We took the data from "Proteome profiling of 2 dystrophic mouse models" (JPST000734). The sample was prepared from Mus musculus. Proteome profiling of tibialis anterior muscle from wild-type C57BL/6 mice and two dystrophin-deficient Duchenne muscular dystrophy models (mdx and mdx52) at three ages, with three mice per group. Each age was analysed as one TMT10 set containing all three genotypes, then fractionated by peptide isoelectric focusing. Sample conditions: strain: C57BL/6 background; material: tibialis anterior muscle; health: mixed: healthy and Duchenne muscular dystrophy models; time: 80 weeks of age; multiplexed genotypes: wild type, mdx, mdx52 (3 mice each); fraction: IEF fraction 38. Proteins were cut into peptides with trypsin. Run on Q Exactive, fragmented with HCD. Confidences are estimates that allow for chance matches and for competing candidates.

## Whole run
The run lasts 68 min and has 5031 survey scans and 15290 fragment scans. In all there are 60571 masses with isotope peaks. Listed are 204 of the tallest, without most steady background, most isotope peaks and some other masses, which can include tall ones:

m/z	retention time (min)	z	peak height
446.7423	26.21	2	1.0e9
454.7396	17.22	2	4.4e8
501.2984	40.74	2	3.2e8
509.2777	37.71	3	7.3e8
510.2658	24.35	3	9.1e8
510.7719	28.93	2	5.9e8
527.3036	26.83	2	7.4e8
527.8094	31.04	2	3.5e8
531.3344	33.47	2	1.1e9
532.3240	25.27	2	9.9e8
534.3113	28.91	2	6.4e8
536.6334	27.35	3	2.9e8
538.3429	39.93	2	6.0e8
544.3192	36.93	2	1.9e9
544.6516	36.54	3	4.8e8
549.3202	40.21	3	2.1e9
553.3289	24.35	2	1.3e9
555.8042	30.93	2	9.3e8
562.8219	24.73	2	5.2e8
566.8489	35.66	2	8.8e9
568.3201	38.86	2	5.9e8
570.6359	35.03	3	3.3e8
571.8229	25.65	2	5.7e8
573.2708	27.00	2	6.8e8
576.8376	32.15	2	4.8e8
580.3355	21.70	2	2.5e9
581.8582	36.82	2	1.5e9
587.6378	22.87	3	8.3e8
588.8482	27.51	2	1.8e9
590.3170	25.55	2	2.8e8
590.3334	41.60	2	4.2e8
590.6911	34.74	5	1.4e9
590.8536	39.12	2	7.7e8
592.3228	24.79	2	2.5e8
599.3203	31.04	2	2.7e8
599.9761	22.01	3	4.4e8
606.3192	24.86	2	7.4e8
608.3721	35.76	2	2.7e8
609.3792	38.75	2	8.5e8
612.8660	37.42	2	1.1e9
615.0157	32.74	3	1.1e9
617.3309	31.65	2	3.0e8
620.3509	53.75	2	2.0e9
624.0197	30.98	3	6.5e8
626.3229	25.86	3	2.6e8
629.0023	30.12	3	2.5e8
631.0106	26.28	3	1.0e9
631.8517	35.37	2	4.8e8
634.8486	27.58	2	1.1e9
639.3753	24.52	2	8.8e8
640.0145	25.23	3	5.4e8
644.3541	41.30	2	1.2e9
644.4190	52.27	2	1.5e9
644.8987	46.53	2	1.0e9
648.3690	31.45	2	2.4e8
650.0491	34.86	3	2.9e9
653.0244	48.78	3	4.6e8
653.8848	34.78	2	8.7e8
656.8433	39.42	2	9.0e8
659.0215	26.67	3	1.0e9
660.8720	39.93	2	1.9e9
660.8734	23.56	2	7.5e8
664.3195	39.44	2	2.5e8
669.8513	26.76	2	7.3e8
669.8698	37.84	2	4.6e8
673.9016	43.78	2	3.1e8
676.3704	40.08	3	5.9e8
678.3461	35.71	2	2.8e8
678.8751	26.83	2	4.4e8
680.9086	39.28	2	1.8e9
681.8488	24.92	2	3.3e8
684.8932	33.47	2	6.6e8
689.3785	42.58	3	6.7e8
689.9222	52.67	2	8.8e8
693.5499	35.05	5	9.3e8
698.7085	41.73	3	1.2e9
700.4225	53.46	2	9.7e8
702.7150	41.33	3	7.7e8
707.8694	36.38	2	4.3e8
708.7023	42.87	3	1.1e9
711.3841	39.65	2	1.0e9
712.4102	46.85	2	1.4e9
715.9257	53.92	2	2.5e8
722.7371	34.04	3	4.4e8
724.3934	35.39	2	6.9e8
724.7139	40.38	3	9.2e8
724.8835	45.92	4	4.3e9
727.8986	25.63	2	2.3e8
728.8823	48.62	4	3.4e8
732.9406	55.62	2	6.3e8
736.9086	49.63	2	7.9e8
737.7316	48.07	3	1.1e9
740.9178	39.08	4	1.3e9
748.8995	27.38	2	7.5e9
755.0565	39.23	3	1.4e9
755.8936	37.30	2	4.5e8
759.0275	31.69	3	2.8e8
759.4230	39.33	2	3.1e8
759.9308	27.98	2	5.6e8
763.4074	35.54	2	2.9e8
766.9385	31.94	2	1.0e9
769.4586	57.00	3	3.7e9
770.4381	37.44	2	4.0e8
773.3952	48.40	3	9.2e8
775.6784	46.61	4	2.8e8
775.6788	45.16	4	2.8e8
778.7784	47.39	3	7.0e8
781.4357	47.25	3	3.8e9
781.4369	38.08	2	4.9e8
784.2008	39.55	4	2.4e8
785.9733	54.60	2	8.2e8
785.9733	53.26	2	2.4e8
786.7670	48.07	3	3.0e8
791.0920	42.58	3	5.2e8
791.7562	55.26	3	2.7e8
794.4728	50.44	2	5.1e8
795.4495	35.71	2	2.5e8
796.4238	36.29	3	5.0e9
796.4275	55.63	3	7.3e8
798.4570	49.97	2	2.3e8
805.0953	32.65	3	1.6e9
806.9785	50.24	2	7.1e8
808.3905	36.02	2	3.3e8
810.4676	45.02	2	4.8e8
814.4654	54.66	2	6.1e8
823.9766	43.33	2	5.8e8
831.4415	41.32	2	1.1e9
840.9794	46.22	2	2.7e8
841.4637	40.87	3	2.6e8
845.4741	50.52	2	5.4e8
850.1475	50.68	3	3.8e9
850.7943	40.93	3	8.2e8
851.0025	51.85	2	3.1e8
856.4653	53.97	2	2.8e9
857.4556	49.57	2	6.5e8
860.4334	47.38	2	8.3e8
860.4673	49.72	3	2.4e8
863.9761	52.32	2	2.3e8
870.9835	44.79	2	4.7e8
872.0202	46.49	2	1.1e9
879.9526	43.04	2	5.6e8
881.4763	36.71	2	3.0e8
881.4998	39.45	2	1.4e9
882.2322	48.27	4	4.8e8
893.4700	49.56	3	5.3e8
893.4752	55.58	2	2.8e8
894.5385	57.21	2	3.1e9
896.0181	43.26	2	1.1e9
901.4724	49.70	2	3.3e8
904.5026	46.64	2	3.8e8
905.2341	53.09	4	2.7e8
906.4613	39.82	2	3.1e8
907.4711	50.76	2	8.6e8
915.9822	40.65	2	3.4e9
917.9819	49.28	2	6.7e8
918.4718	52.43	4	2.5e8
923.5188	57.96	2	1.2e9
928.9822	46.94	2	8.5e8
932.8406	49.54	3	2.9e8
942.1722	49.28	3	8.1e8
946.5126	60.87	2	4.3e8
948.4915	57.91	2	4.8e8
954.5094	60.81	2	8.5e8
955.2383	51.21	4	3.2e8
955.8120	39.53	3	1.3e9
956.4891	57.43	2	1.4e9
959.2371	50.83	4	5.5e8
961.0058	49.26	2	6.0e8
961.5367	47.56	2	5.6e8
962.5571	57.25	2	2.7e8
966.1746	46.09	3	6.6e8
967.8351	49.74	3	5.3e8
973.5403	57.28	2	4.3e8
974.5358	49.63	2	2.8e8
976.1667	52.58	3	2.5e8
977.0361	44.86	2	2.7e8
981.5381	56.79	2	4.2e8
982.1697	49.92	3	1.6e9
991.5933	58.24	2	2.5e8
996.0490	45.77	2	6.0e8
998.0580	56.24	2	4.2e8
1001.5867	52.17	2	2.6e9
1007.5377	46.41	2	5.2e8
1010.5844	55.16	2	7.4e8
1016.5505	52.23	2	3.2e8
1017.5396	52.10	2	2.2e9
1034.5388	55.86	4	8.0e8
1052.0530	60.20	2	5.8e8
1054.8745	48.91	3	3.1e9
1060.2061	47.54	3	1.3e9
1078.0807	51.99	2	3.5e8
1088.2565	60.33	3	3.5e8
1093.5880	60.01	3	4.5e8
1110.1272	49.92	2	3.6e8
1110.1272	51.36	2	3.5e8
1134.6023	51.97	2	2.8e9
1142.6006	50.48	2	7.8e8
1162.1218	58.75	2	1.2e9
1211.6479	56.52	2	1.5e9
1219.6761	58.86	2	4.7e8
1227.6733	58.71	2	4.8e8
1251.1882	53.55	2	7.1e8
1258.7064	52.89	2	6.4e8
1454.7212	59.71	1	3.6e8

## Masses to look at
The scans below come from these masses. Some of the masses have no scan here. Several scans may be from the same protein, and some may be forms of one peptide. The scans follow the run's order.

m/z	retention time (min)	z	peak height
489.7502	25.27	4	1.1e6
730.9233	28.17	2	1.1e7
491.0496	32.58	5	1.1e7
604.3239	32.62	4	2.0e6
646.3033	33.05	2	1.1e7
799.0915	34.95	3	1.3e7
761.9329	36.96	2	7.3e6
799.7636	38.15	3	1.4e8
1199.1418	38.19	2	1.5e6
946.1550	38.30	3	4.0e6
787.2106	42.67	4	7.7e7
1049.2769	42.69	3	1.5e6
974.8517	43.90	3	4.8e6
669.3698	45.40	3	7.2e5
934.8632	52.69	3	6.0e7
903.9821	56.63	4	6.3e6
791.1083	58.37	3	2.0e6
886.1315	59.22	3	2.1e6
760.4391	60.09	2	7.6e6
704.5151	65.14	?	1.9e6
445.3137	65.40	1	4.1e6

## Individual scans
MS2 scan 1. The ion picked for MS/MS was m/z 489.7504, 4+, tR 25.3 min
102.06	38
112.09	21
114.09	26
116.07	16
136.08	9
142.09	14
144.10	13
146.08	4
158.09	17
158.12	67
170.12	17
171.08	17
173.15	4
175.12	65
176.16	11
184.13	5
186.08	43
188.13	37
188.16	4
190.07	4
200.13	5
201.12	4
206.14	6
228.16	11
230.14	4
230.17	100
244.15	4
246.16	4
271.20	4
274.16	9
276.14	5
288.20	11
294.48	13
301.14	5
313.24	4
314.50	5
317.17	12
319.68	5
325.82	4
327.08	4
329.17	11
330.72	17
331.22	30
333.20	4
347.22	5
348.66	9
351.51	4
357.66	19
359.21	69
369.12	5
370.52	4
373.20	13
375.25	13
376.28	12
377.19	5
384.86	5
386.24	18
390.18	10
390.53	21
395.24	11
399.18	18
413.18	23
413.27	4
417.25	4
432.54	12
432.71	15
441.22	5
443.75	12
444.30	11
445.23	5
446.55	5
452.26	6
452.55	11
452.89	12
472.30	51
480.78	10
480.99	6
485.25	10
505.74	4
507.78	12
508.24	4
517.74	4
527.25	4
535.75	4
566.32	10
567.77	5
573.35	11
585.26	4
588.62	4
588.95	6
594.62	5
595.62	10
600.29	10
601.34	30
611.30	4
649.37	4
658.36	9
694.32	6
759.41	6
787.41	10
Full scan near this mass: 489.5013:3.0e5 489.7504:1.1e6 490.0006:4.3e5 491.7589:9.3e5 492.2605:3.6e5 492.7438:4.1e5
Rank 1: (+229.16)-ELEGEVENEQK(+229.16)R and a calcium ion in place of two protons (+37.947 Da), position not fixed by the fragments, 90%
Protein: Myosin-1 (Myh1, Q5SX40) (or a close relative)
What each peak is: 102.06 imm. E, 112.09 imm. R-NH3, 158.09 y1-NH3, 175.12 y1, 230.17 intact tag, 330.72 y3²⁺, 331.22 a1, 359.21 b1, 386.24 y4-H2O²⁺, 390.53 y7³⁺, 395.24 y4²⁺, 443.75 y5-NH3²⁺, 444.30 a2, 452.26 y5²⁺, 452.55 y9³⁺, 452.89 y9³⁺ iso1, 472.30 b2, 485.25 p-H2O⁴⁺, 527.25 y6-NH3²⁺, 535.75 y6²⁺, 573.35 a3, 601.34 b3, 658.36 b4, 759.41 a5, 787.41 b5

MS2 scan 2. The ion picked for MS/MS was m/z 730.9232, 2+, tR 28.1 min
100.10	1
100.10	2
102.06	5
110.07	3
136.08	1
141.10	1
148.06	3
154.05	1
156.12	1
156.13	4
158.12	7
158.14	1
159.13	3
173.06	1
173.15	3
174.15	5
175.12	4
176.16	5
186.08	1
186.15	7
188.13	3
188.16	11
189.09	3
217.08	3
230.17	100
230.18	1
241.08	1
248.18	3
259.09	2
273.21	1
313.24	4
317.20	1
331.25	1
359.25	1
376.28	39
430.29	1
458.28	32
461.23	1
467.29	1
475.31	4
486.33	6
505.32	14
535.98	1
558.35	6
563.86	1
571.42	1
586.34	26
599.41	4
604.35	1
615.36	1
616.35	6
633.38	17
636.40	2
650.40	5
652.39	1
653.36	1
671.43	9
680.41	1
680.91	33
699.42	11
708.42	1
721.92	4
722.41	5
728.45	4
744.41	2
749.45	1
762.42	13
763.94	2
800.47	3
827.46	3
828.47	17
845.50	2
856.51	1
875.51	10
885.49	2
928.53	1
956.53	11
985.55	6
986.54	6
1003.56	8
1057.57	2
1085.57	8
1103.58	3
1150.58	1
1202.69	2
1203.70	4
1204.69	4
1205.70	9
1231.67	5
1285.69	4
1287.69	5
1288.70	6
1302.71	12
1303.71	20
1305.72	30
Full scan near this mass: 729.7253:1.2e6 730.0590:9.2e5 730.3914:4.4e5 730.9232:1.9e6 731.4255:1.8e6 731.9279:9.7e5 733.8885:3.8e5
Rank 1: (+229.16)-K(+100.02)QIEQEK(+229.16), 90%
Protein: Myosin-1 (Myh1, Q5SX40)
What each peak is: 102.06 imm. E, 230.17 intact tag, 359.25 y1-NH3, 376.28 y1, 430.29 a1, 458.28 b1, 505.32 y2, 558.35 a2, 586.34 b2, 615.36 y3-H2O, 616.35 y3-NH3, 633.38 y3, 671.43 a3, 699.42 b3, 721.92 p-H2O²⁺, 722.41 p-NH3²⁺, 744.41 y4-H2O, 762.42 y4, 800.47 a4, 828.47 b4, 875.51 y5, 928.53 a5, 956.53 b5, 985.55 y6-H2O, 986.54 y6-NH3, 1003.56 y6, 1057.57 a6, 1085.57 b6

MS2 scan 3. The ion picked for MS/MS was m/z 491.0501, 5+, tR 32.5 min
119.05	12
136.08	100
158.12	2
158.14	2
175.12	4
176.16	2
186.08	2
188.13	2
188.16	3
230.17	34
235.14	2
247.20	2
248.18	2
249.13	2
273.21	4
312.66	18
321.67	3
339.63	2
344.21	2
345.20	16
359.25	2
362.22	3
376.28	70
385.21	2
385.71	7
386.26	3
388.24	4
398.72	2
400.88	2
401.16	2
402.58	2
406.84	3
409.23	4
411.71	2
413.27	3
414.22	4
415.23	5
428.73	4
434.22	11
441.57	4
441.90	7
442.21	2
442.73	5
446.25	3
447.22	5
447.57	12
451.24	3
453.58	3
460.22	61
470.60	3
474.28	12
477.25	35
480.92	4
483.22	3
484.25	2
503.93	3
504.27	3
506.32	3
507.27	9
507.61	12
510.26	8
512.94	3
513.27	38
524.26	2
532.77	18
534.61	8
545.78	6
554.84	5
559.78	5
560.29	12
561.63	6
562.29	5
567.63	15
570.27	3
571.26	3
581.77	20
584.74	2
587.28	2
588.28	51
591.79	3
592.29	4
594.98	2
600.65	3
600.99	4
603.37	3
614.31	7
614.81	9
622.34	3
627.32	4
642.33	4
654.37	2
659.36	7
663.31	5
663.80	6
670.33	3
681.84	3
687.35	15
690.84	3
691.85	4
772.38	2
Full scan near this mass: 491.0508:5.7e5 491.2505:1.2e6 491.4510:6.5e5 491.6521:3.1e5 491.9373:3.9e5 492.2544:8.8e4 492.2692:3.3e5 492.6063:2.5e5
Rank 1: no reliable match

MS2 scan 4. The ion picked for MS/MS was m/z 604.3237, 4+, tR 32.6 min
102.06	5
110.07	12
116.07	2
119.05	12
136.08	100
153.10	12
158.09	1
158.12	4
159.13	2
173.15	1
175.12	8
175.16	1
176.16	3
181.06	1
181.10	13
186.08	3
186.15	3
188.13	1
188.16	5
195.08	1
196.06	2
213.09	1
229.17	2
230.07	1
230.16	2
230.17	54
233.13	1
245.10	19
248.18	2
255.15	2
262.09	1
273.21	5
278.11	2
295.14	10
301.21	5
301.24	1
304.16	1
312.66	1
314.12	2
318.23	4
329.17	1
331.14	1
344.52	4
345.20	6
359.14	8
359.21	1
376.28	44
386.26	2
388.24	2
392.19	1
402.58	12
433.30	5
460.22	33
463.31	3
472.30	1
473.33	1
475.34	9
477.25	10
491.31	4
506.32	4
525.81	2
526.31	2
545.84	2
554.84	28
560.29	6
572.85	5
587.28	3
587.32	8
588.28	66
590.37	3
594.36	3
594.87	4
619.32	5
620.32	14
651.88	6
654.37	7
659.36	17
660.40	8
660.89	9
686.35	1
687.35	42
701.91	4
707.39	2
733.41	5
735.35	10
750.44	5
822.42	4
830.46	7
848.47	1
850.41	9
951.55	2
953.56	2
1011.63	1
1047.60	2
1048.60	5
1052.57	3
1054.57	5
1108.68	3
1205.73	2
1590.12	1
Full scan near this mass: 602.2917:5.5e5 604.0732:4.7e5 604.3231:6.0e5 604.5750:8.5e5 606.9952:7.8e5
Rank 1: (+229.16)-DDQVYPM(+15.99)NPPK(+229.16)YDK(+229.16) with an M+1 precursor, 90%; else (+229.16)-DDQVYP(+15.99)MNPPK(+229.16)YDK(+229.16) with an M+1 precursor, 10%
Localization is not certain.
Protein: Myosin-1 (Myh1, Q5SX40)
What each peak is, assuming the first: 136.08 imm. Y, 230.17 intact tag, 245.10 int(PM(+15.99)), 262.09 int(M(+15.99)N), 345.20 b1, 359.14 int(PM(+15.99)N), 376.28 y1, 402.58 y6³⁺, 460.22 b2, 491.31 y2, 506.32 y4²⁺, 545.84 y5-H2O²⁺, 554.84 y5²⁺, 560.29 a3, 588.28 b3, 594.36 y6-H2O²⁺, 594.87 y6-H2O²⁺ iso1, 651.88 y7-NH3²⁺, 654.37 y3, 659.36 a4, 687.35 b4, 733.41 int(PK(+229.16)YD), 822.42 a5, 830.46 int(PPK(+229.16)YD), 850.41 b5, 1011.63 y4, 1108.68 y5, 1205.73 y6

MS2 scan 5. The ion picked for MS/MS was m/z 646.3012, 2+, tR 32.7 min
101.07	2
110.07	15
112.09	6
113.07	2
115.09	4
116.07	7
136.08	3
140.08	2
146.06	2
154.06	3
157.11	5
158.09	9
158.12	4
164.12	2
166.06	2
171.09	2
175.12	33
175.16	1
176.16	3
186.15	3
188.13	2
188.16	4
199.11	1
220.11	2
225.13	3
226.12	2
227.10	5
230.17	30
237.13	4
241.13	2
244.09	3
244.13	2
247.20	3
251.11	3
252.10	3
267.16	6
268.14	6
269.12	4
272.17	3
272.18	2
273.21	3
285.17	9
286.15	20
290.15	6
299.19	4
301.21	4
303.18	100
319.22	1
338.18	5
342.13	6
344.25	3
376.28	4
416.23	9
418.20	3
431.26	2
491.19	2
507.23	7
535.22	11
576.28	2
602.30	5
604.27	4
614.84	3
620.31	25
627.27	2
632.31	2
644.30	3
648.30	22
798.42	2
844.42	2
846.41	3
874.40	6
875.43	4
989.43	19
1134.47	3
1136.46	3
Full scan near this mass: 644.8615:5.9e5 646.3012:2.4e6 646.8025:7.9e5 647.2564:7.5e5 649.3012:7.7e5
Rank 1: unknown

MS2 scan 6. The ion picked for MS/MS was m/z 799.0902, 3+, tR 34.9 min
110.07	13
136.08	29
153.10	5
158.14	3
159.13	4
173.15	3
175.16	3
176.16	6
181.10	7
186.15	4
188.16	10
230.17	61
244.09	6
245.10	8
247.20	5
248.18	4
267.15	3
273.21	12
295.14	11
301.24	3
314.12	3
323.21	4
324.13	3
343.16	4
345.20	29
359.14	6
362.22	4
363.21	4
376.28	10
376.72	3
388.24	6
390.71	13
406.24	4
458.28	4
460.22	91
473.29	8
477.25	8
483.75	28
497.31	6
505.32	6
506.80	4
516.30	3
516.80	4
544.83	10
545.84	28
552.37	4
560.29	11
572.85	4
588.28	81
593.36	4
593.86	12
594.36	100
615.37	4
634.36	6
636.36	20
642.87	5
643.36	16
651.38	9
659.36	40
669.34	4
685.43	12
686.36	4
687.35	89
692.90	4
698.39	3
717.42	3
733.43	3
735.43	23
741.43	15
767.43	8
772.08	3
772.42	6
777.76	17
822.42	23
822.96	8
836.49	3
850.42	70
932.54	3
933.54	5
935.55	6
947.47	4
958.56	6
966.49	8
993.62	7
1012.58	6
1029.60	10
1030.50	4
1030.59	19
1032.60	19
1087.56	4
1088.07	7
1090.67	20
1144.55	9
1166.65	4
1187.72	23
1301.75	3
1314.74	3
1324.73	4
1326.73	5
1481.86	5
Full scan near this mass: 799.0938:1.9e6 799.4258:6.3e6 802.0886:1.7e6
Rank 1: (+229.16)-DDQVYPM(+15.99)NPPK(+229.16)YD(-18.01)K(+229.16), 90%
Protein: Myosin-1 (Myh1, Q5SX40)
What each peak is: 136.08 imm. Y, 230.17 intact tag, 244.09 int(DQ), 245.10 int(PM(+15.99)), 343.16 int(DQV), 345.20 b1, 359.14 int(PM(+15.99)N), 376.28 y1, 460.22 b2, 473.29 y2, 497.31 y4²⁺, 545.84 y5²⁺, 552.37 int(PPK(+229.16)), 560.29 a3, 588.28 b3, 594.36 y6²⁺, 636.36 y3, 642.87 y7-NH3²⁺, 651.38 y7²⁺, 659.36 a4, 669.34 b4-H2O, 687.35 b4, 777.76 p-CH4SO³⁺, 822.42 a5, 850.42 b5, 947.47 b6, 993.62 y4, 1030.50 b7-CH4SO, 1090.67 y5, 1144.55 b8-CH4SO, 1187.72 y6, 1301.75 y7, 1481.86 y9-CH4SO

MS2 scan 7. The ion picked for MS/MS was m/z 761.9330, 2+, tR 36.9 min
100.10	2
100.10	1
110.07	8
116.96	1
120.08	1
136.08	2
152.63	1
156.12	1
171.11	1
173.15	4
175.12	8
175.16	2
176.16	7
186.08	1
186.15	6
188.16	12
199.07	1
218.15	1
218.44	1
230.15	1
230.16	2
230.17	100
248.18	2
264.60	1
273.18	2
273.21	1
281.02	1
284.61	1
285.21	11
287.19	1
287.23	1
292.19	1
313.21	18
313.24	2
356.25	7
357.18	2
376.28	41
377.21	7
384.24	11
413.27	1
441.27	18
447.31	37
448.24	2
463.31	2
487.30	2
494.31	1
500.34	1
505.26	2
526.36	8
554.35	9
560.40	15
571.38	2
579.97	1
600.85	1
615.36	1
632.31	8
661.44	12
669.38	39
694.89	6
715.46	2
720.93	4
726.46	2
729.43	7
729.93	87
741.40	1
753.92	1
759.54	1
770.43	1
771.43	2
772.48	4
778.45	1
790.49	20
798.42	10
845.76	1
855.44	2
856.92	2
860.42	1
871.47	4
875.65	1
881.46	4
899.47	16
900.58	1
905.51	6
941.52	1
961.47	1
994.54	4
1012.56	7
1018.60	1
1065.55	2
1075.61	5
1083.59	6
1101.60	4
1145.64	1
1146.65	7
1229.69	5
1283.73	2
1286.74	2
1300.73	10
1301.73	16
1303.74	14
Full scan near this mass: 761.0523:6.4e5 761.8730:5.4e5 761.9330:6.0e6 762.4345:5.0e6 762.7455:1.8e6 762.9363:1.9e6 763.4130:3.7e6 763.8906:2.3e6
Rank 1: (+229.16)-M(+15.99)AGLDETIAK(+229.16), 99%
Protein: Myosin-1 (Myh1, Q5SX40) (or a close relative)
What each peak is: 230.17 intact tag, 357.18 int(AGLD), 376.28 y1, 377.21 b1, 384.24 b2-CH4SO, 441.27 b3-CH4SO, 447.31 y2, 448.24 b2, 505.26 b3, 554.35 b4-CH4SO, 560.40 y3, 661.44 y4, 669.38 b5-CH4SO, 729.93 p-CH4SO²⁺, 772.48 y5-H2O, 790.49 y5, 798.42 b6-CH4SO, 899.47 b7-CH4SO, 905.51 y6, 1012.56 b8-CH4SO, 1018.60 y7, 1075.61 y8, 1083.59 b9-CH4SO, 1146.65 y9

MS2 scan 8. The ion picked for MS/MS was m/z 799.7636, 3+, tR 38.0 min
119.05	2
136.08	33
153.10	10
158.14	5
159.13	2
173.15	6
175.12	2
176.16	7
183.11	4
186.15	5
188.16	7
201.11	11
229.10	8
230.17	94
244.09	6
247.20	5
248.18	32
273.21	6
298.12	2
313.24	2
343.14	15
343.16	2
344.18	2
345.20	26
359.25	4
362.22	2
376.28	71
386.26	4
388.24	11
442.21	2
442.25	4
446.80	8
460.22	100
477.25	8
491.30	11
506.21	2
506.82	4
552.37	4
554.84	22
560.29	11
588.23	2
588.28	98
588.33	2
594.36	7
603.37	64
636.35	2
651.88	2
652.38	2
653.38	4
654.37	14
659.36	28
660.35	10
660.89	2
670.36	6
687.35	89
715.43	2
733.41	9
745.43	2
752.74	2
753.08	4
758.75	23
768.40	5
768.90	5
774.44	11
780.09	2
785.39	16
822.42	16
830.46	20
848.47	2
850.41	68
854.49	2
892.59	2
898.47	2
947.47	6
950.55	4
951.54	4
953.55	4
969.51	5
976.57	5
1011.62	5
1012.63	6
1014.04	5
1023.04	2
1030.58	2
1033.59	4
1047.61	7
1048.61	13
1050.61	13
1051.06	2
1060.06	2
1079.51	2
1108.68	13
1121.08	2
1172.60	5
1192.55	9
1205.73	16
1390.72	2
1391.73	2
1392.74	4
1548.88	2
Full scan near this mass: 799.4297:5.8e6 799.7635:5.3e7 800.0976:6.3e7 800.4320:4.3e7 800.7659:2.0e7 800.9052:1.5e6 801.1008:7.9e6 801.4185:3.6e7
Against scan 6, the neutral mass is about 2.02 Da heavier. Shared peaks include scan 6's b1, b2, b3, b4, b5, b6 and y1.
Rank 1: (+229.16)-DDQVYPMNPPK(+229.16)YDK(+229.16), 99%
Protein: Myosin-1 (Myh1, Q5SX40)
What each peak is: 136.08 imm. Y, 201.11 int(PM-CO), 229.10 int(PM), 230.17 intact tag, 244.09 int(DQ), 343.14 int(PMN), 343.16 int(DQV), 345.20 b1, 359.25 y1-NH3, 376.28 y1, 442.21 b2-H2O, 460.22 b2, 491.30 y2, 506.21 int(YPMN), 552.37 int(PPK(+229.16)), 554.84 y5²⁺, 560.29 a3, 588.28 b3, 594.36 y6-H2O²⁺, 603.37 y6²⁺, 636.35 y3-H2O, 651.88 y7-NH3²⁺, 652.38 y7-NH3²⁺ iso1, 654.37 y3, 659.36 a4, 687.35 b4, 715.43 int(PPK(+229.16)Y), 733.41 int(PK(+229.16)YD), 774.44 y9²⁺, 822.42 a5, 830.46 int(PPK(+229.16)YD), 850.41 b5, 947.47 b6, 1011.62 y4, 1012.63 y4 iso1, 1108.68 y5, 1192.55 b8, 1205.73 y6

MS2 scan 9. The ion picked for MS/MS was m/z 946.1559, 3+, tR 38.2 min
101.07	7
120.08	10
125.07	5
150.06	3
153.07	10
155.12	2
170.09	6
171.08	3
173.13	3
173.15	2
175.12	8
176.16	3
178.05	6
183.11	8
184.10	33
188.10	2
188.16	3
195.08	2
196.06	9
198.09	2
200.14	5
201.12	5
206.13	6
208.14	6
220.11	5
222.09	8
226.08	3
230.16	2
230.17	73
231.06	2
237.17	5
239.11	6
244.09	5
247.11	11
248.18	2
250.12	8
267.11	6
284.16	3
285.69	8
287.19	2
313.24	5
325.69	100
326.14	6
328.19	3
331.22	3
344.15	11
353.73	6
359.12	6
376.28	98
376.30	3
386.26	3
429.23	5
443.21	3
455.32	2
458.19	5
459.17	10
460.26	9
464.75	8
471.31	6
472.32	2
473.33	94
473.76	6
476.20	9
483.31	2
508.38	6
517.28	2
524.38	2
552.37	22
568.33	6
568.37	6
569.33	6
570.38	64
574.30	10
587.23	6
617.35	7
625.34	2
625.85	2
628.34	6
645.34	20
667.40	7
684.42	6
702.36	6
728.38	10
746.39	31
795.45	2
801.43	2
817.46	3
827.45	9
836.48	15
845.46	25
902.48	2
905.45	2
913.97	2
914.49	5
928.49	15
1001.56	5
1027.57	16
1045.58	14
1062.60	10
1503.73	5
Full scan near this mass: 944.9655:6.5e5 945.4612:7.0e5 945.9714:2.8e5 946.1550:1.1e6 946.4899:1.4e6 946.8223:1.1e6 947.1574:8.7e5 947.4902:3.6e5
Rank 1: (+229.16)-TEGGTTVTVK(+100.02)DDQVYPMNPPK(+229.16) with an M+1 precursor, 40%
Protein: Myosin-1 (Myh1, Q5SX40), if the peptide is right
What each peak is: 101.07 imm. Q, 226.08 int(EGG-H2O), 230.17 intact tag, 237.17 y2²⁺, 244.09 int(EGG), 285.69 y3²⁺, 331.22 b1, 359.12 int(DDQ), 376.28 y1, 429.23 int(TVK(+100.02)), 443.21 int(VK(+100.02)D), 455.32 y2-H2O, 458.19 int(DDQV), 459.17 int(K(+100.02)DD), 460.26 b2, 473.33 y2, 517.28 b3, 552.37 y3-H2O, 570.38 y3, 574.30 b4, 587.23 int(K(+100.02)DDQ), 667.40 y4-NH3, 684.42 y4

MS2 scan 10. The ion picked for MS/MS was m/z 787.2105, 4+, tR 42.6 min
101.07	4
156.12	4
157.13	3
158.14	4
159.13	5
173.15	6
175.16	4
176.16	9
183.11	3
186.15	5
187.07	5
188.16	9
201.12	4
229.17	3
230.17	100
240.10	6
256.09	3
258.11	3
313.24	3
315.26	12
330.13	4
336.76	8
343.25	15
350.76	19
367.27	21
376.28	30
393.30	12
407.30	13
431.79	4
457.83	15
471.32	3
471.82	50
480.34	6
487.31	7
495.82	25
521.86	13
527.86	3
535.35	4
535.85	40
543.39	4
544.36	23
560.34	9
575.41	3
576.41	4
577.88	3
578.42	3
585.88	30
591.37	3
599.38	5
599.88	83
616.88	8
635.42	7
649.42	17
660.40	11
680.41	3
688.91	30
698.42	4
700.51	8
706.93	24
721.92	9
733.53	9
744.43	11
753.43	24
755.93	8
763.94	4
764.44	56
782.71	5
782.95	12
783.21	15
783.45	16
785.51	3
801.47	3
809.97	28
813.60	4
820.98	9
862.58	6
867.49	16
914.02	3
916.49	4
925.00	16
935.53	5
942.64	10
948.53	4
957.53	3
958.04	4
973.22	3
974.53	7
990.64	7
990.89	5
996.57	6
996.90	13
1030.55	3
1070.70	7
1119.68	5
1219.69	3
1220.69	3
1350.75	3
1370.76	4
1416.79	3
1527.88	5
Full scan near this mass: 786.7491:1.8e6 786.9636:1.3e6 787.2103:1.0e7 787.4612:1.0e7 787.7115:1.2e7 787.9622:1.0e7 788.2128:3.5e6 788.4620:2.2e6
Rank 1: (+229.16)-IK(+229.16)LEQQVDDLEGSLEQEK(+229.16)K(+229.16), 99%
Protein: Myosin-1 (Myh1, Q5SX40) (or a close relative)
What each peak is: 101.07 imm. Q, 183.11 int(SL-H2O), 187.07 int(EG), 201.12 int(SL), 230.17 intact tag, 240.10 int(EQ-H2O), 258.11 int(EQ), 315.26 a1, 330.13 int(VDD), 343.25 b1, 350.76 b2²⁺, 367.27 y2²⁺, 376.28 y1, 407.30 b3²⁺, 431.79 y3²⁺, 471.82 b4²⁺, 487.31 y4-NH3²⁺, 495.82 y4²⁺, 535.85 b5²⁺, 560.34 y5²⁺, 591.37 b6-NH3²⁺, 599.88 b6²⁺, 616.88 y6²⁺, 649.42 b7²⁺, 660.40 y7²⁺, 688.91 y8²⁺, 698.42 b8-NH3²⁺, 700.51 b2, 706.93 b8²⁺, 733.53 y2, 744.43 y9-H2O²⁺, 753.43 y9²⁺, 755.93 b9-NH3²⁺, 764.44 b9²⁺, 782.71 p-H2O⁴⁺, 782.95 p-NH3⁴⁺, 783.21 p-NH3⁴⁺ iso1, 783.45 p-NH3⁴⁺ iso2, 809.97 y10²⁺, 813.60 b3, 820.98 b10²⁺, 862.58 y3, 867.49 y11²⁺, 914.02 b12²⁺, 916.49 y12-NH3²⁺, 925.00 y12²⁺, 942.64 b4, 948.53 b13-H2O²⁺, 957.53 b13²⁺, 958.04 b13²⁺ iso1, 974.53 y13²⁺, 990.64 y4, 1070.70 b5, 1119.68 y5, 1527.88 b9

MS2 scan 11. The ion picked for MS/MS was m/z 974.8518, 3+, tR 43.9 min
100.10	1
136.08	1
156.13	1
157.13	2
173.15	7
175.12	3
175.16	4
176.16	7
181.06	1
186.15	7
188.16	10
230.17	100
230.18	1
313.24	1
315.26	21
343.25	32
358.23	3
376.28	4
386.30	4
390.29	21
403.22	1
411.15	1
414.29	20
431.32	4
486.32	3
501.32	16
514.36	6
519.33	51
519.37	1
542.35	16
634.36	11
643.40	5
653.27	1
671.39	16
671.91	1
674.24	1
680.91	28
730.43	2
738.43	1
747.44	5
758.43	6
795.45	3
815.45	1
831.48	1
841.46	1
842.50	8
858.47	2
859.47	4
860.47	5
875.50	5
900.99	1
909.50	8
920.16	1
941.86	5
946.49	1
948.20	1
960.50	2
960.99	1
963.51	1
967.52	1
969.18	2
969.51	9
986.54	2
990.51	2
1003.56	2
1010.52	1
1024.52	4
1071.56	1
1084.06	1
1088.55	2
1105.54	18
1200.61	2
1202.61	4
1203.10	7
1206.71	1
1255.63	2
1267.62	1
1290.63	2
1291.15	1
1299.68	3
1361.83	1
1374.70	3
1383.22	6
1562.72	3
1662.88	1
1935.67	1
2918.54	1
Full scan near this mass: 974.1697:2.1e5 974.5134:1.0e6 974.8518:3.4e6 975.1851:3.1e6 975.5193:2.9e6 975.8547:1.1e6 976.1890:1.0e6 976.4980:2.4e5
Rank 1: (+229.16)-LAQESTMDVENDK(+229.16)QQLDE(+14.02)K(+229.16), 90%
Protein: Myosin-1 (Myh1, Q5SX40)
What each peak is: 230.17 intact tag, 315.26 a1, 343.25 b1, 376.28 y1, 386.30 a2, 414.29 b2, 486.32 int(K(+229.16)Q), 501.32 y2-H2O, 514.36 a3, 519.33 y2, 542.35 b3, 634.36 y3, 643.40 a4, 671.39 b4, 671.91 y7-H2O²⁺, 680.91 y7²⁺, 730.43 a5, 738.43 y8²⁺, 747.44 y4, 758.43 b5, 795.45 y9²⁺, 831.48 a6, 841.46 b6-H2O, 858.47 y5-NH3, 859.47 b6, 860.47 b6 iso1, 875.50 y5, 900.99 y11-NH3²⁺, 909.50 y11²⁺, 960.50 b13²⁺, 969.18 p-NH3³⁺, 986.54 y6-NH3, 990.51 b7, 1003.56 y6, 1024.52 b14²⁺, 1088.55 b15²⁺, 1105.54 b8, 1202.61 b17²⁺, 1203.10 b17²⁺ iso1, 1290.63 y18²⁺, 1562.72 b12

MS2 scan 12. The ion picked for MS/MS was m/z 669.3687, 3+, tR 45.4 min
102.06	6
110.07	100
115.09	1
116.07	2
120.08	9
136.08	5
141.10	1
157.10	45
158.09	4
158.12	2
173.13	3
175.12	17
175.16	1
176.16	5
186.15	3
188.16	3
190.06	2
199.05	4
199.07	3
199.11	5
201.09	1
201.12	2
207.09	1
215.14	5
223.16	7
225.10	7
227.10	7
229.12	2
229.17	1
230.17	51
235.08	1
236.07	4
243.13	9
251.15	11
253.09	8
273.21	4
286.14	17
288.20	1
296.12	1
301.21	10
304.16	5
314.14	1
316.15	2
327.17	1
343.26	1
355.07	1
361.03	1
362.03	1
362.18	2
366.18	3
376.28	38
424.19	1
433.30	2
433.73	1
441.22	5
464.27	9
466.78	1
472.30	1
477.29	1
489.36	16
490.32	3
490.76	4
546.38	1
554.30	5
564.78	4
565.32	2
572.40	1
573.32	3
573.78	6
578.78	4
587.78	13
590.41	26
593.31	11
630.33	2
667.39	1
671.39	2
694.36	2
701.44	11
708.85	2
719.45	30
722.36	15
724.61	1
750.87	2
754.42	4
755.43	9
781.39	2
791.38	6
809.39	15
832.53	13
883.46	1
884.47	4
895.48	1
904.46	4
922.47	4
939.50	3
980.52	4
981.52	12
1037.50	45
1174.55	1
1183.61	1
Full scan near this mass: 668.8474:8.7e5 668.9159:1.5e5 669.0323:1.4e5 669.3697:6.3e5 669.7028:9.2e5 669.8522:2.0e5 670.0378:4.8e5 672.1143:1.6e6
Rank 1: (+229.16)-AYEESLDHLETLK(+229.16), 99%
Protein: Myosin-1 (Myh1, Q5SX40)
What each peak is: 102.06 imm. E, 110.07 imm. H, 136.08 imm. Y, 173.13 int(SL-CO), 201.12 int(SL), 215.14 int(TL), 223.16 int(HL-CO), 225.10 int(DH-CO), 229.12 int(LD), 230.17 intact tag, 243.13 int(LE), 251.15 int(HL), 253.09 int(DH), 273.21 a1, 301.21 b1, 316.15 int(SLD), 366.18 int(LDH), 376.28 y1, 464.27 b2, 489.36 y2, 565.32 a3, 572.40 y3-H2O, 578.78 b8-H2O²⁺, 587.78 b8²⁺, 590.41 y3, 593.31 b3, 694.36 a4, 701.44 y4-H2O, 708.85 b10²⁺, 719.45 y4, 722.36 b4, 781.39 a5, 791.38 b5-H2O, 809.39 b5, 832.53 y5, 904.46 b6-H2O, 922.47 b6, 1037.50 b7, 1174.55 b8

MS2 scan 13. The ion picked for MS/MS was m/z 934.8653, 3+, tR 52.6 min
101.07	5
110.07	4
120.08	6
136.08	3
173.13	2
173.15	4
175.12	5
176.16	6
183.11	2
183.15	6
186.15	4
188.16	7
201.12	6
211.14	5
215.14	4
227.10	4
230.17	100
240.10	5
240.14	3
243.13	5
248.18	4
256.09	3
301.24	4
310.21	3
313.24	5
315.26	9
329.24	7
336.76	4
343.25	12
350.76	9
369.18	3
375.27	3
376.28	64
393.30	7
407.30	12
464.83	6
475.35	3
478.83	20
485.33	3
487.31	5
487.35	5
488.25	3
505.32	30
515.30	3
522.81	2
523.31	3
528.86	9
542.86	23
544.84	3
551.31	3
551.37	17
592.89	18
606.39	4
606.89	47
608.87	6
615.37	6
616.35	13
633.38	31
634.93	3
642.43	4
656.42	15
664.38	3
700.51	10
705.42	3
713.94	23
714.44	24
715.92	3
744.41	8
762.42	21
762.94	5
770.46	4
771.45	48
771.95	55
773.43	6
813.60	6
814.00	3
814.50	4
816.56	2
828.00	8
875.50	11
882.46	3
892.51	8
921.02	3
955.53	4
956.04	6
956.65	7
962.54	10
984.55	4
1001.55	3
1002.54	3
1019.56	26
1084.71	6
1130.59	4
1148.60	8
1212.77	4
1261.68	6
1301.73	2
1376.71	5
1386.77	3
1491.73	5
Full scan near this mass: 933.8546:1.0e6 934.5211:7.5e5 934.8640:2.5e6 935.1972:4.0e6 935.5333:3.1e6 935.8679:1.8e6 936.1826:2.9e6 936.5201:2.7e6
Against scan 10, the neutral mass is about 343.24 Da lighter. Recurring here: scan 10's b1, b2, b2²⁺, b3, b3²⁺ and y1.
Rank 1: (+229.16)-IK(+229.16)LE(+14.02)QQVDDLEGSLEQEK(+229.16), 90%
Protein: Myosin-1 (Myh1, Q5SX40) (or a close relative)
What each peak is: 101.07 imm. Q, 173.13 int(SL-CO), 183.11 int(SL-H2O), 201.12 int(SL), 215.14 int(LE-CO), 230.17 intact tag, 243.13 int(LE), 315.26 a1, 343.25 b1, 350.76 b2²⁺, 376.28 y1, 407.30 b3²⁺, 478.83 b4²⁺, 487.31 y2-H2O, 505.32 y2, 542.86 b5²⁺, 606.89 b6²⁺, 615.37 y3-H2O, 616.35 y3-NH3, 633.38 y3, 656.42 b7²⁺, 700.51 b2, 705.42 b8-NH3²⁺, 713.94 b8²⁺, 714.44 b8²⁺ iso1, 744.41 y4-H2O, 762.42 y4, 762.94 b9-NH3²⁺, 771.45 b9²⁺, 771.95 b9²⁺ iso1, 813.60 b3, 828.00 b10²⁺, 875.50 y5, 892.51 b11²⁺, 921.02 b12²⁺, 955.53 b13-H2O²⁺, 956.04 b13-NH3²⁺, 956.65 b4, 962.54 y6, 1001.55 y7-H2O, 1002.54 y7-NH3, 1019.56 y7, 1084.71 b5, 1130.59 y8-H2O, 1148.60 y8, 1212.77 b6, 1261.68 y9, 1376.71 y10, 1491.73 y11

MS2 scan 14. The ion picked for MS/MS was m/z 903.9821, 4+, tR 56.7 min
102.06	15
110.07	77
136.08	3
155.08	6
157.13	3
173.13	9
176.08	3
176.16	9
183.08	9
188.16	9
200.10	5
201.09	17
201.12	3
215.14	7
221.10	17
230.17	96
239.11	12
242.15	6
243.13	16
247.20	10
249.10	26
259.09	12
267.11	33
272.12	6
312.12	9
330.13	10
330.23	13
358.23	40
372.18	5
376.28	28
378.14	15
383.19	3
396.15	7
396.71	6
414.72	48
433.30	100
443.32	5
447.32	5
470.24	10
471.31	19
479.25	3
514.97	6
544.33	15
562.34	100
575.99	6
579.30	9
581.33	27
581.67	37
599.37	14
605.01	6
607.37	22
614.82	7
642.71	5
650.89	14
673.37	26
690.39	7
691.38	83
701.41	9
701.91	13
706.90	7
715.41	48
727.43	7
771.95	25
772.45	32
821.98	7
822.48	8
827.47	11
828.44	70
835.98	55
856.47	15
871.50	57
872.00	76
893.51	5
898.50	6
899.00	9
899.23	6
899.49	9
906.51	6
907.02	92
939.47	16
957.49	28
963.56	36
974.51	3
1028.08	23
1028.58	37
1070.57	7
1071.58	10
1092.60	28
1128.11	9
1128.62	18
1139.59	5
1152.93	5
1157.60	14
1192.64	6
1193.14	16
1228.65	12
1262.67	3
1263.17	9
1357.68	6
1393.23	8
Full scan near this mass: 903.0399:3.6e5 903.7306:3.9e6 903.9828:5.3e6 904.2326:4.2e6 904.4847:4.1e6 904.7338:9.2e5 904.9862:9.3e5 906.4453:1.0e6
Rank 1: (+229.16)-QIEQEK(+229.16)SELQAALEEAEASLEHEEGK(+229.16), 98%
Protein: Myosin-1 (Myh1, Q5SX40)
What each peak is: 102.06 imm. E, 110.07 imm. H, 173.13 int(SL-CO), 183.08 int(EA-H2O), 200.10 int(QA), 201.09 int(EA), 201.12 int(SL), 215.14 int(IE-CO), 230.17 intact tag, 239.11 int(EH-CO), 242.15 int(LQ), 243.13 int(IE), 249.10 int(EH-H2O), 259.09 int(EE), 267.11 int(EH), 272.12 int(AEA), 312.12 int(EEA-H2O), 330.13 int(EEA), 330.23 a1, 358.23 b1, 372.18 int(LEE), 376.28 y1, 378.14 int(EHE-H2O), 396.15 int(EHE), 414.72 y5²⁺, 433.30 y2, 443.32 a2, 470.24 y6-H2O²⁺, 471.31 b2, 479.25 y6²⁺, 544.33 y3-H2O, 562.34 y3, 579.30 y8²⁺, 614.82 y9²⁺, 673.37 y4-H2O, 691.38 y4, 706.90 b8-H2O²⁺, 827.47 b10-H2O²⁺, 828.44 y5, 898.50 b12-H2O²⁺, 899.00 b12-NH3²⁺, 939.47 y6-H2O, 957.49 y6, 1028.58 b14²⁺, 1070.57 y7, 1071.58 y7 iso1, 1128.62 b16²⁺, 1139.59 y8-H2O, 1157.60 y8, 1193.14 b17²⁺, 1228.65 y9, 1263.17 b19-H2O²⁺, 1357.68 y10, 1393.23 b21²⁺

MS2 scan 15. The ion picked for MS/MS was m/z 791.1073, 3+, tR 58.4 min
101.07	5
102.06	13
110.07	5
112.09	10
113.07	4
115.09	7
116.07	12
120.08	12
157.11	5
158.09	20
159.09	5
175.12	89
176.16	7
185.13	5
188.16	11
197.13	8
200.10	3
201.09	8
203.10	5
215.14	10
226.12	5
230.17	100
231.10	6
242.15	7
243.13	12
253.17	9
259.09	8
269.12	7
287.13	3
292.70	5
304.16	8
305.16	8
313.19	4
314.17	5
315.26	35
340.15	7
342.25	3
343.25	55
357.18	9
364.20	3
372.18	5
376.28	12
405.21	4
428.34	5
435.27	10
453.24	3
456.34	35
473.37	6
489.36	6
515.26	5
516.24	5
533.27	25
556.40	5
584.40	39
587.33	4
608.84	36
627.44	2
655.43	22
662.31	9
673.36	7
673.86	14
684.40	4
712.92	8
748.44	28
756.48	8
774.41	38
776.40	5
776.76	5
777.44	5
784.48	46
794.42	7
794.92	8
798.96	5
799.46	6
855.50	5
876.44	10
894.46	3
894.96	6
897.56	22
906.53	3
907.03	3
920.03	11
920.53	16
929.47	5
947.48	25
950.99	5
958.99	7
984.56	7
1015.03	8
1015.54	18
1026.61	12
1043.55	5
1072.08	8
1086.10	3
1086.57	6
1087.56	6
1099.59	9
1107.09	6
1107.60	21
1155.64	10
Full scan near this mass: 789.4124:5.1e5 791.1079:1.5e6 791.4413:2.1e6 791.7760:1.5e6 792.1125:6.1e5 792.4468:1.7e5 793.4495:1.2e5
Rank 1: (+229.16)-LLQAEIEELRATLEQTER, 99%
Protein: Myosin-1 (Myh1, Q5SX40) (or a close relative)
What each peak is: 101.07 imm. Q, 102.06 imm. E, 112.09 imm. R-NH3, 157.11 y1-H2O, 158.09 y1-NH3, 175.12 y1, 197.13 int(TL-H2O), 200.10 int(QA), 201.09 int(AE), 203.10 int(TE-CO), 215.14 int(TL), 230.17 intact tag, 231.10 int(TE), 242.15 int(LQ), 243.13 int(EI), 259.09 int(EE), 287.13 y2-NH3, 304.16 y2, 313.19 int(LQA), 314.17 int(AEI), 315.26 a1, 343.25 b1, 372.18 int(EIE), 405.21 y3, 428.34 a2, 456.34 b2, 515.26 y4-H2O, 516.24 y4-NH3, 533.27 y4, 556.40 a3, 584.40 b3, 608.84 y10²⁺, 627.44 a4, 655.43 b4, 662.31 y5, 673.36 y11²⁺, 712.92 b10²⁺, 748.44 b11²⁺, 756.48 a5, 784.48 b5, 794.42 y13²⁺, 794.92 y13²⁺ iso1, 798.96 b12²⁺, 799.46 b12²⁺ iso1, 855.50 b13²⁺, 876.44 y7, 894.46 y15²⁺, 897.56 b6, 920.03 b14²⁺, 920.53 b14²⁺ iso1, 929.47 y8-H2O, 947.48 y8, 1015.03 y17²⁺, 1015.54 y17²⁺ iso1, 1026.61 b7, 1155.64 b8

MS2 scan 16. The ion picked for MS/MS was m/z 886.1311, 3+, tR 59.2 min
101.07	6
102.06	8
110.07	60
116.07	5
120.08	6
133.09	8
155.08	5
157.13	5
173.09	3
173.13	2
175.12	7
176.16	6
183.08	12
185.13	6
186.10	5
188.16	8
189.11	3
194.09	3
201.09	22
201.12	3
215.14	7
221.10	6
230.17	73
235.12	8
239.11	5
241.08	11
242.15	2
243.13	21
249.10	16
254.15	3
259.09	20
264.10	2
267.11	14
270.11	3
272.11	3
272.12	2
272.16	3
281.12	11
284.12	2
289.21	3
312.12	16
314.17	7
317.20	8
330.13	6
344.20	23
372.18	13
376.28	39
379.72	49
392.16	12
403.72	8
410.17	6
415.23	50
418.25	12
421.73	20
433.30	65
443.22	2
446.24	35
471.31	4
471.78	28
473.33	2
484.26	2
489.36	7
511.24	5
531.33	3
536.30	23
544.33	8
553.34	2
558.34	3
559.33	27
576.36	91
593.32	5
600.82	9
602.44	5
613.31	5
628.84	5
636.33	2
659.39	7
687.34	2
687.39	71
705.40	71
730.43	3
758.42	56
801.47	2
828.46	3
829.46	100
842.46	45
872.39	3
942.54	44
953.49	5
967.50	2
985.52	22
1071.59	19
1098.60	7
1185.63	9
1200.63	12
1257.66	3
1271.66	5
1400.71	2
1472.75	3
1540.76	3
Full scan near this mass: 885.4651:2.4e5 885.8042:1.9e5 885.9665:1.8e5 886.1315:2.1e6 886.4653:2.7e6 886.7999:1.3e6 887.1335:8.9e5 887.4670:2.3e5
Rank 1: (+229.16)-SELQAALEEAEASLE(+14.02)HEE(+14.02)GK(+229.16), 90%
Protein: Myosin-1 (Myh1, Q5SX40)
What each peak is: 101.07 imm. Q, 102.06 imm. E, 110.07 imm. H, 157.13 int(AL-CO), 173.09 int(EA-CO), 173.13 int(SL-CO), 183.08 int(EA-H2O), 185.13 int(AL), 201.09 int(EA), 201.12 int(SL), 215.14 int(EL-CO), 230.17 intact tag, 239.11 int(HE-CO), 241.08 int(EE-H2O), 242.15 int(LQ), 243.13 int(EL), 249.10 int(HE-H2O), 254.15 int(ASL-H2O), 259.09 int(EE), 267.11 int(HE), 272.12 int(AEA), 272.16 int(ASL), 281.12 int(E(+14.02)H), 289.21 a1, 312.12 int(EEA-H2O), 314.17 int(ALE), 317.20 b1, 330.13 int(EEA), 344.20 y4-H2O²⁺, 372.18 int(LEE), 376.28 y1, 392.16 int(E(+14.02)HE-H2O), 410.17 int(E(+14.02)HE), 418.25 a2, 421.73 y5²⁺, 433.30 y2, 443.22 int(ALEE), 446.24 b2, 484.26 y6-H2O²⁺, 531.33 a3, 558.34 y3-H2O, 559.33 b3, 576.36 y3, 593.32 y8²⁺, 628.84 y9²⁺, 659.39 a4, 687.39 b4, 705.40 y4, 730.43 a5, 758.42 b5, 801.47 a6, 829.46 b6, 842.46 y5, 942.54 b7, 967.50 y6-H2O, 985.52 y6, 1071.59 b8, 1098.60 y7, 1185.63 y8, 1200.63 b9, 1271.66 b10, 1400.71 b11, 1540.76 b13-H2O

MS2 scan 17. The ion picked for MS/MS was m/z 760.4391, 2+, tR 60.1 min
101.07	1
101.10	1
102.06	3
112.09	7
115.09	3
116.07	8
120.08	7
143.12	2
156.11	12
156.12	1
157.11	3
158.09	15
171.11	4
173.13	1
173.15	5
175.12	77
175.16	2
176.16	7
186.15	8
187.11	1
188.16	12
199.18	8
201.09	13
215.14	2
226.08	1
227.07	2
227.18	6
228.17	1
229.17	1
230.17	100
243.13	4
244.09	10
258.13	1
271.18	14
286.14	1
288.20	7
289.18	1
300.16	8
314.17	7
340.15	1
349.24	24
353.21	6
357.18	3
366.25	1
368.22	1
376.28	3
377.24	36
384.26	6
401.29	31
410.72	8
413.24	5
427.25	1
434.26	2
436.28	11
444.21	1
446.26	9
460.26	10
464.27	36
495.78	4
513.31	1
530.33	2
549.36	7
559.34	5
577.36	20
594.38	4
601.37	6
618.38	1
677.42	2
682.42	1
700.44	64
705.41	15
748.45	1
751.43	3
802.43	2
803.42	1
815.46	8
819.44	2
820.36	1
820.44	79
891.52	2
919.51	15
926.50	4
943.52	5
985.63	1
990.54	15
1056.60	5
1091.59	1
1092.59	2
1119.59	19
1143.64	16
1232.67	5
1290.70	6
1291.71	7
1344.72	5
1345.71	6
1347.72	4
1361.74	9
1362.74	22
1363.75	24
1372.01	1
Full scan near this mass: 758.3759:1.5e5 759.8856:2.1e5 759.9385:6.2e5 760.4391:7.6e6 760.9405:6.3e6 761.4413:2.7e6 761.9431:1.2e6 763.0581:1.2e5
Rank 1: (+229.16)-FSLQDVAELLR, 99%
Protein: NAD-dependent protein deacetylase sirtuin-3 (Sirt3, Q8R104)
What each peak is: 101.07 imm. Q, 102.06 imm. E, 112.09 imm. R-NH3, 120.08 imm. F, 143.12 int(VA-CO), 157.11 y1-H2O, 158.09 y1-NH3, 171.11 int(VA), 175.12 y1, 199.18 int(LL-CO), 201.09 int(AE), 215.14 int(EL-CO), 227.18 int(LL), 230.17 intact tag, 243.13 int(EL), 244.09 int(QD), 271.18 y2-NH3, 286.14 int(DVA), 288.20 y2, 300.16 int(VAE), 314.17 int(AEL), 349.24 a1, 357.18 int(LQD), 377.24 b1, 384.26 y3-NH3, 401.29 y3, 413.24 int(VAEL), 427.25 int(AELL), 436.28 a2, 444.21 int(SLQD), 446.26 b2-H2O, 464.27 b2, 513.31 y4-NH3, 530.33 y4, 549.36 a3, 559.34 b3-H2O, 577.36 b3, 601.37 y5, 677.42 a4, 682.42 y6-H2O, 700.44 y6, 705.41 b4, 751.43 p-H2O²⁺, 802.43 b5-H2O, 803.42 b5-NH3, 815.46 y7, 820.44 b5, 891.52 a6, 919.51 b6, 926.50 y8-NH3, 943.52 y8, 990.54 b7, 1056.60 y9, 1091.59 a8, 1092.59 a8 iso1, 1119.59 b8, 1143.64 y10, 1232.67 b9

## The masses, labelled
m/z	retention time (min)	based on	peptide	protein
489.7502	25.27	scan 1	(+229.16)-ELEGEVENEQK(+229.16)R plus a calcium ion in place of two protons (+37.947 Da), site not determined	Myh1 (or a close relative)
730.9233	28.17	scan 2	(+229.16)-K(+100.02)QIEQEK(+229.16)	Myh1
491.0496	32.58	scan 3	no label	-
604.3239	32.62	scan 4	(+229.16)-DDQVYPM(+15.99)NPPK(+229.16)YDK(+229.16) with an M+1 precursor (site uncertain)	Myh1
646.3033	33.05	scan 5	no label	-
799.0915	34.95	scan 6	(+229.16)-DDQVYPM(+15.99)NPPK(+229.16)YD(-18.01)K(+229.16)	Myh1
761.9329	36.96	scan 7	(+229.16)-M(+15.99)AGLDETIAK(+229.16)	Myh1 (or a close relative)
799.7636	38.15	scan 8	(+229.16)-DDQVYPMNPPK(+229.16)YDK(+229.16)	Myh1
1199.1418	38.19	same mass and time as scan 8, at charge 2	(+229.16)-DDQVYPMNPPK(+229.16)YDK(+229.16)	Myh1
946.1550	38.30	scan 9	(+229.16)-TEGGTTVTVK(+100.02)DDQVYPMNPPK(+229.16) with an M+1 precursor (only a guess)	Myh1, if the peptide is right
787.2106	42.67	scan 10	(+229.16)-IK(+229.16)LEQQVDDLEGSLEQEK(+229.16)K(+229.16)	Myh1 (or a close relative)
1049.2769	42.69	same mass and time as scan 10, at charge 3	(+229.16)-IK(+229.16)LEQQVDDLEGSLEQEK(+229.16)K(+229.16)	Myh1 (or a close relative)
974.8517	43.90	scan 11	(+229.16)-LAQESTMDVENDK(+229.16)QQLDE(+14.02)K(+229.16)	Myh1
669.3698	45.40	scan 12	(+229.16)-AYEESLDHLETLK(+229.16)	Myh1
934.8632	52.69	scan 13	(+229.16)-IK(+229.16)LE(+14.02)QQVDDLEGSLEQEK(+229.16)	Myh1 (or a close relative)
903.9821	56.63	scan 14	(+229.16)-QIEQEK(+229.16)SELQAALEEAEASLEHEEGK(+229.16)	Myh1
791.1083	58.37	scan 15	(+229.16)-LLQAEIEELRATLEQTER	Myh1 (or a close relative)
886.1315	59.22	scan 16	(+229.16)-SELQAALEEAEASLE(+14.02)HEE(+14.02)GK(+229.16)	Myh1
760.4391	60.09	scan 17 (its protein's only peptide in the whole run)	(+229.16)-FSLQDVAELLR	Sirt3 (rests on one peptide)
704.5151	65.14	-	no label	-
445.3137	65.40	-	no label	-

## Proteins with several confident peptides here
- Scans 1, 2, 4, 6, 7, 8, 10, 11, 12, 13, 14, 15 and 16: 11 peptides of Myosin-1 (Myh1, Q5SX40). These scans cover residues 74-87, 989-998, 1032-1050, 1068-1086, 1494-1506, 1538-1564, 1687-1704 and 1828-1839 of its 1942 residues. 5 of the peptides could also come from a close relative. Scan 9 may belong here too.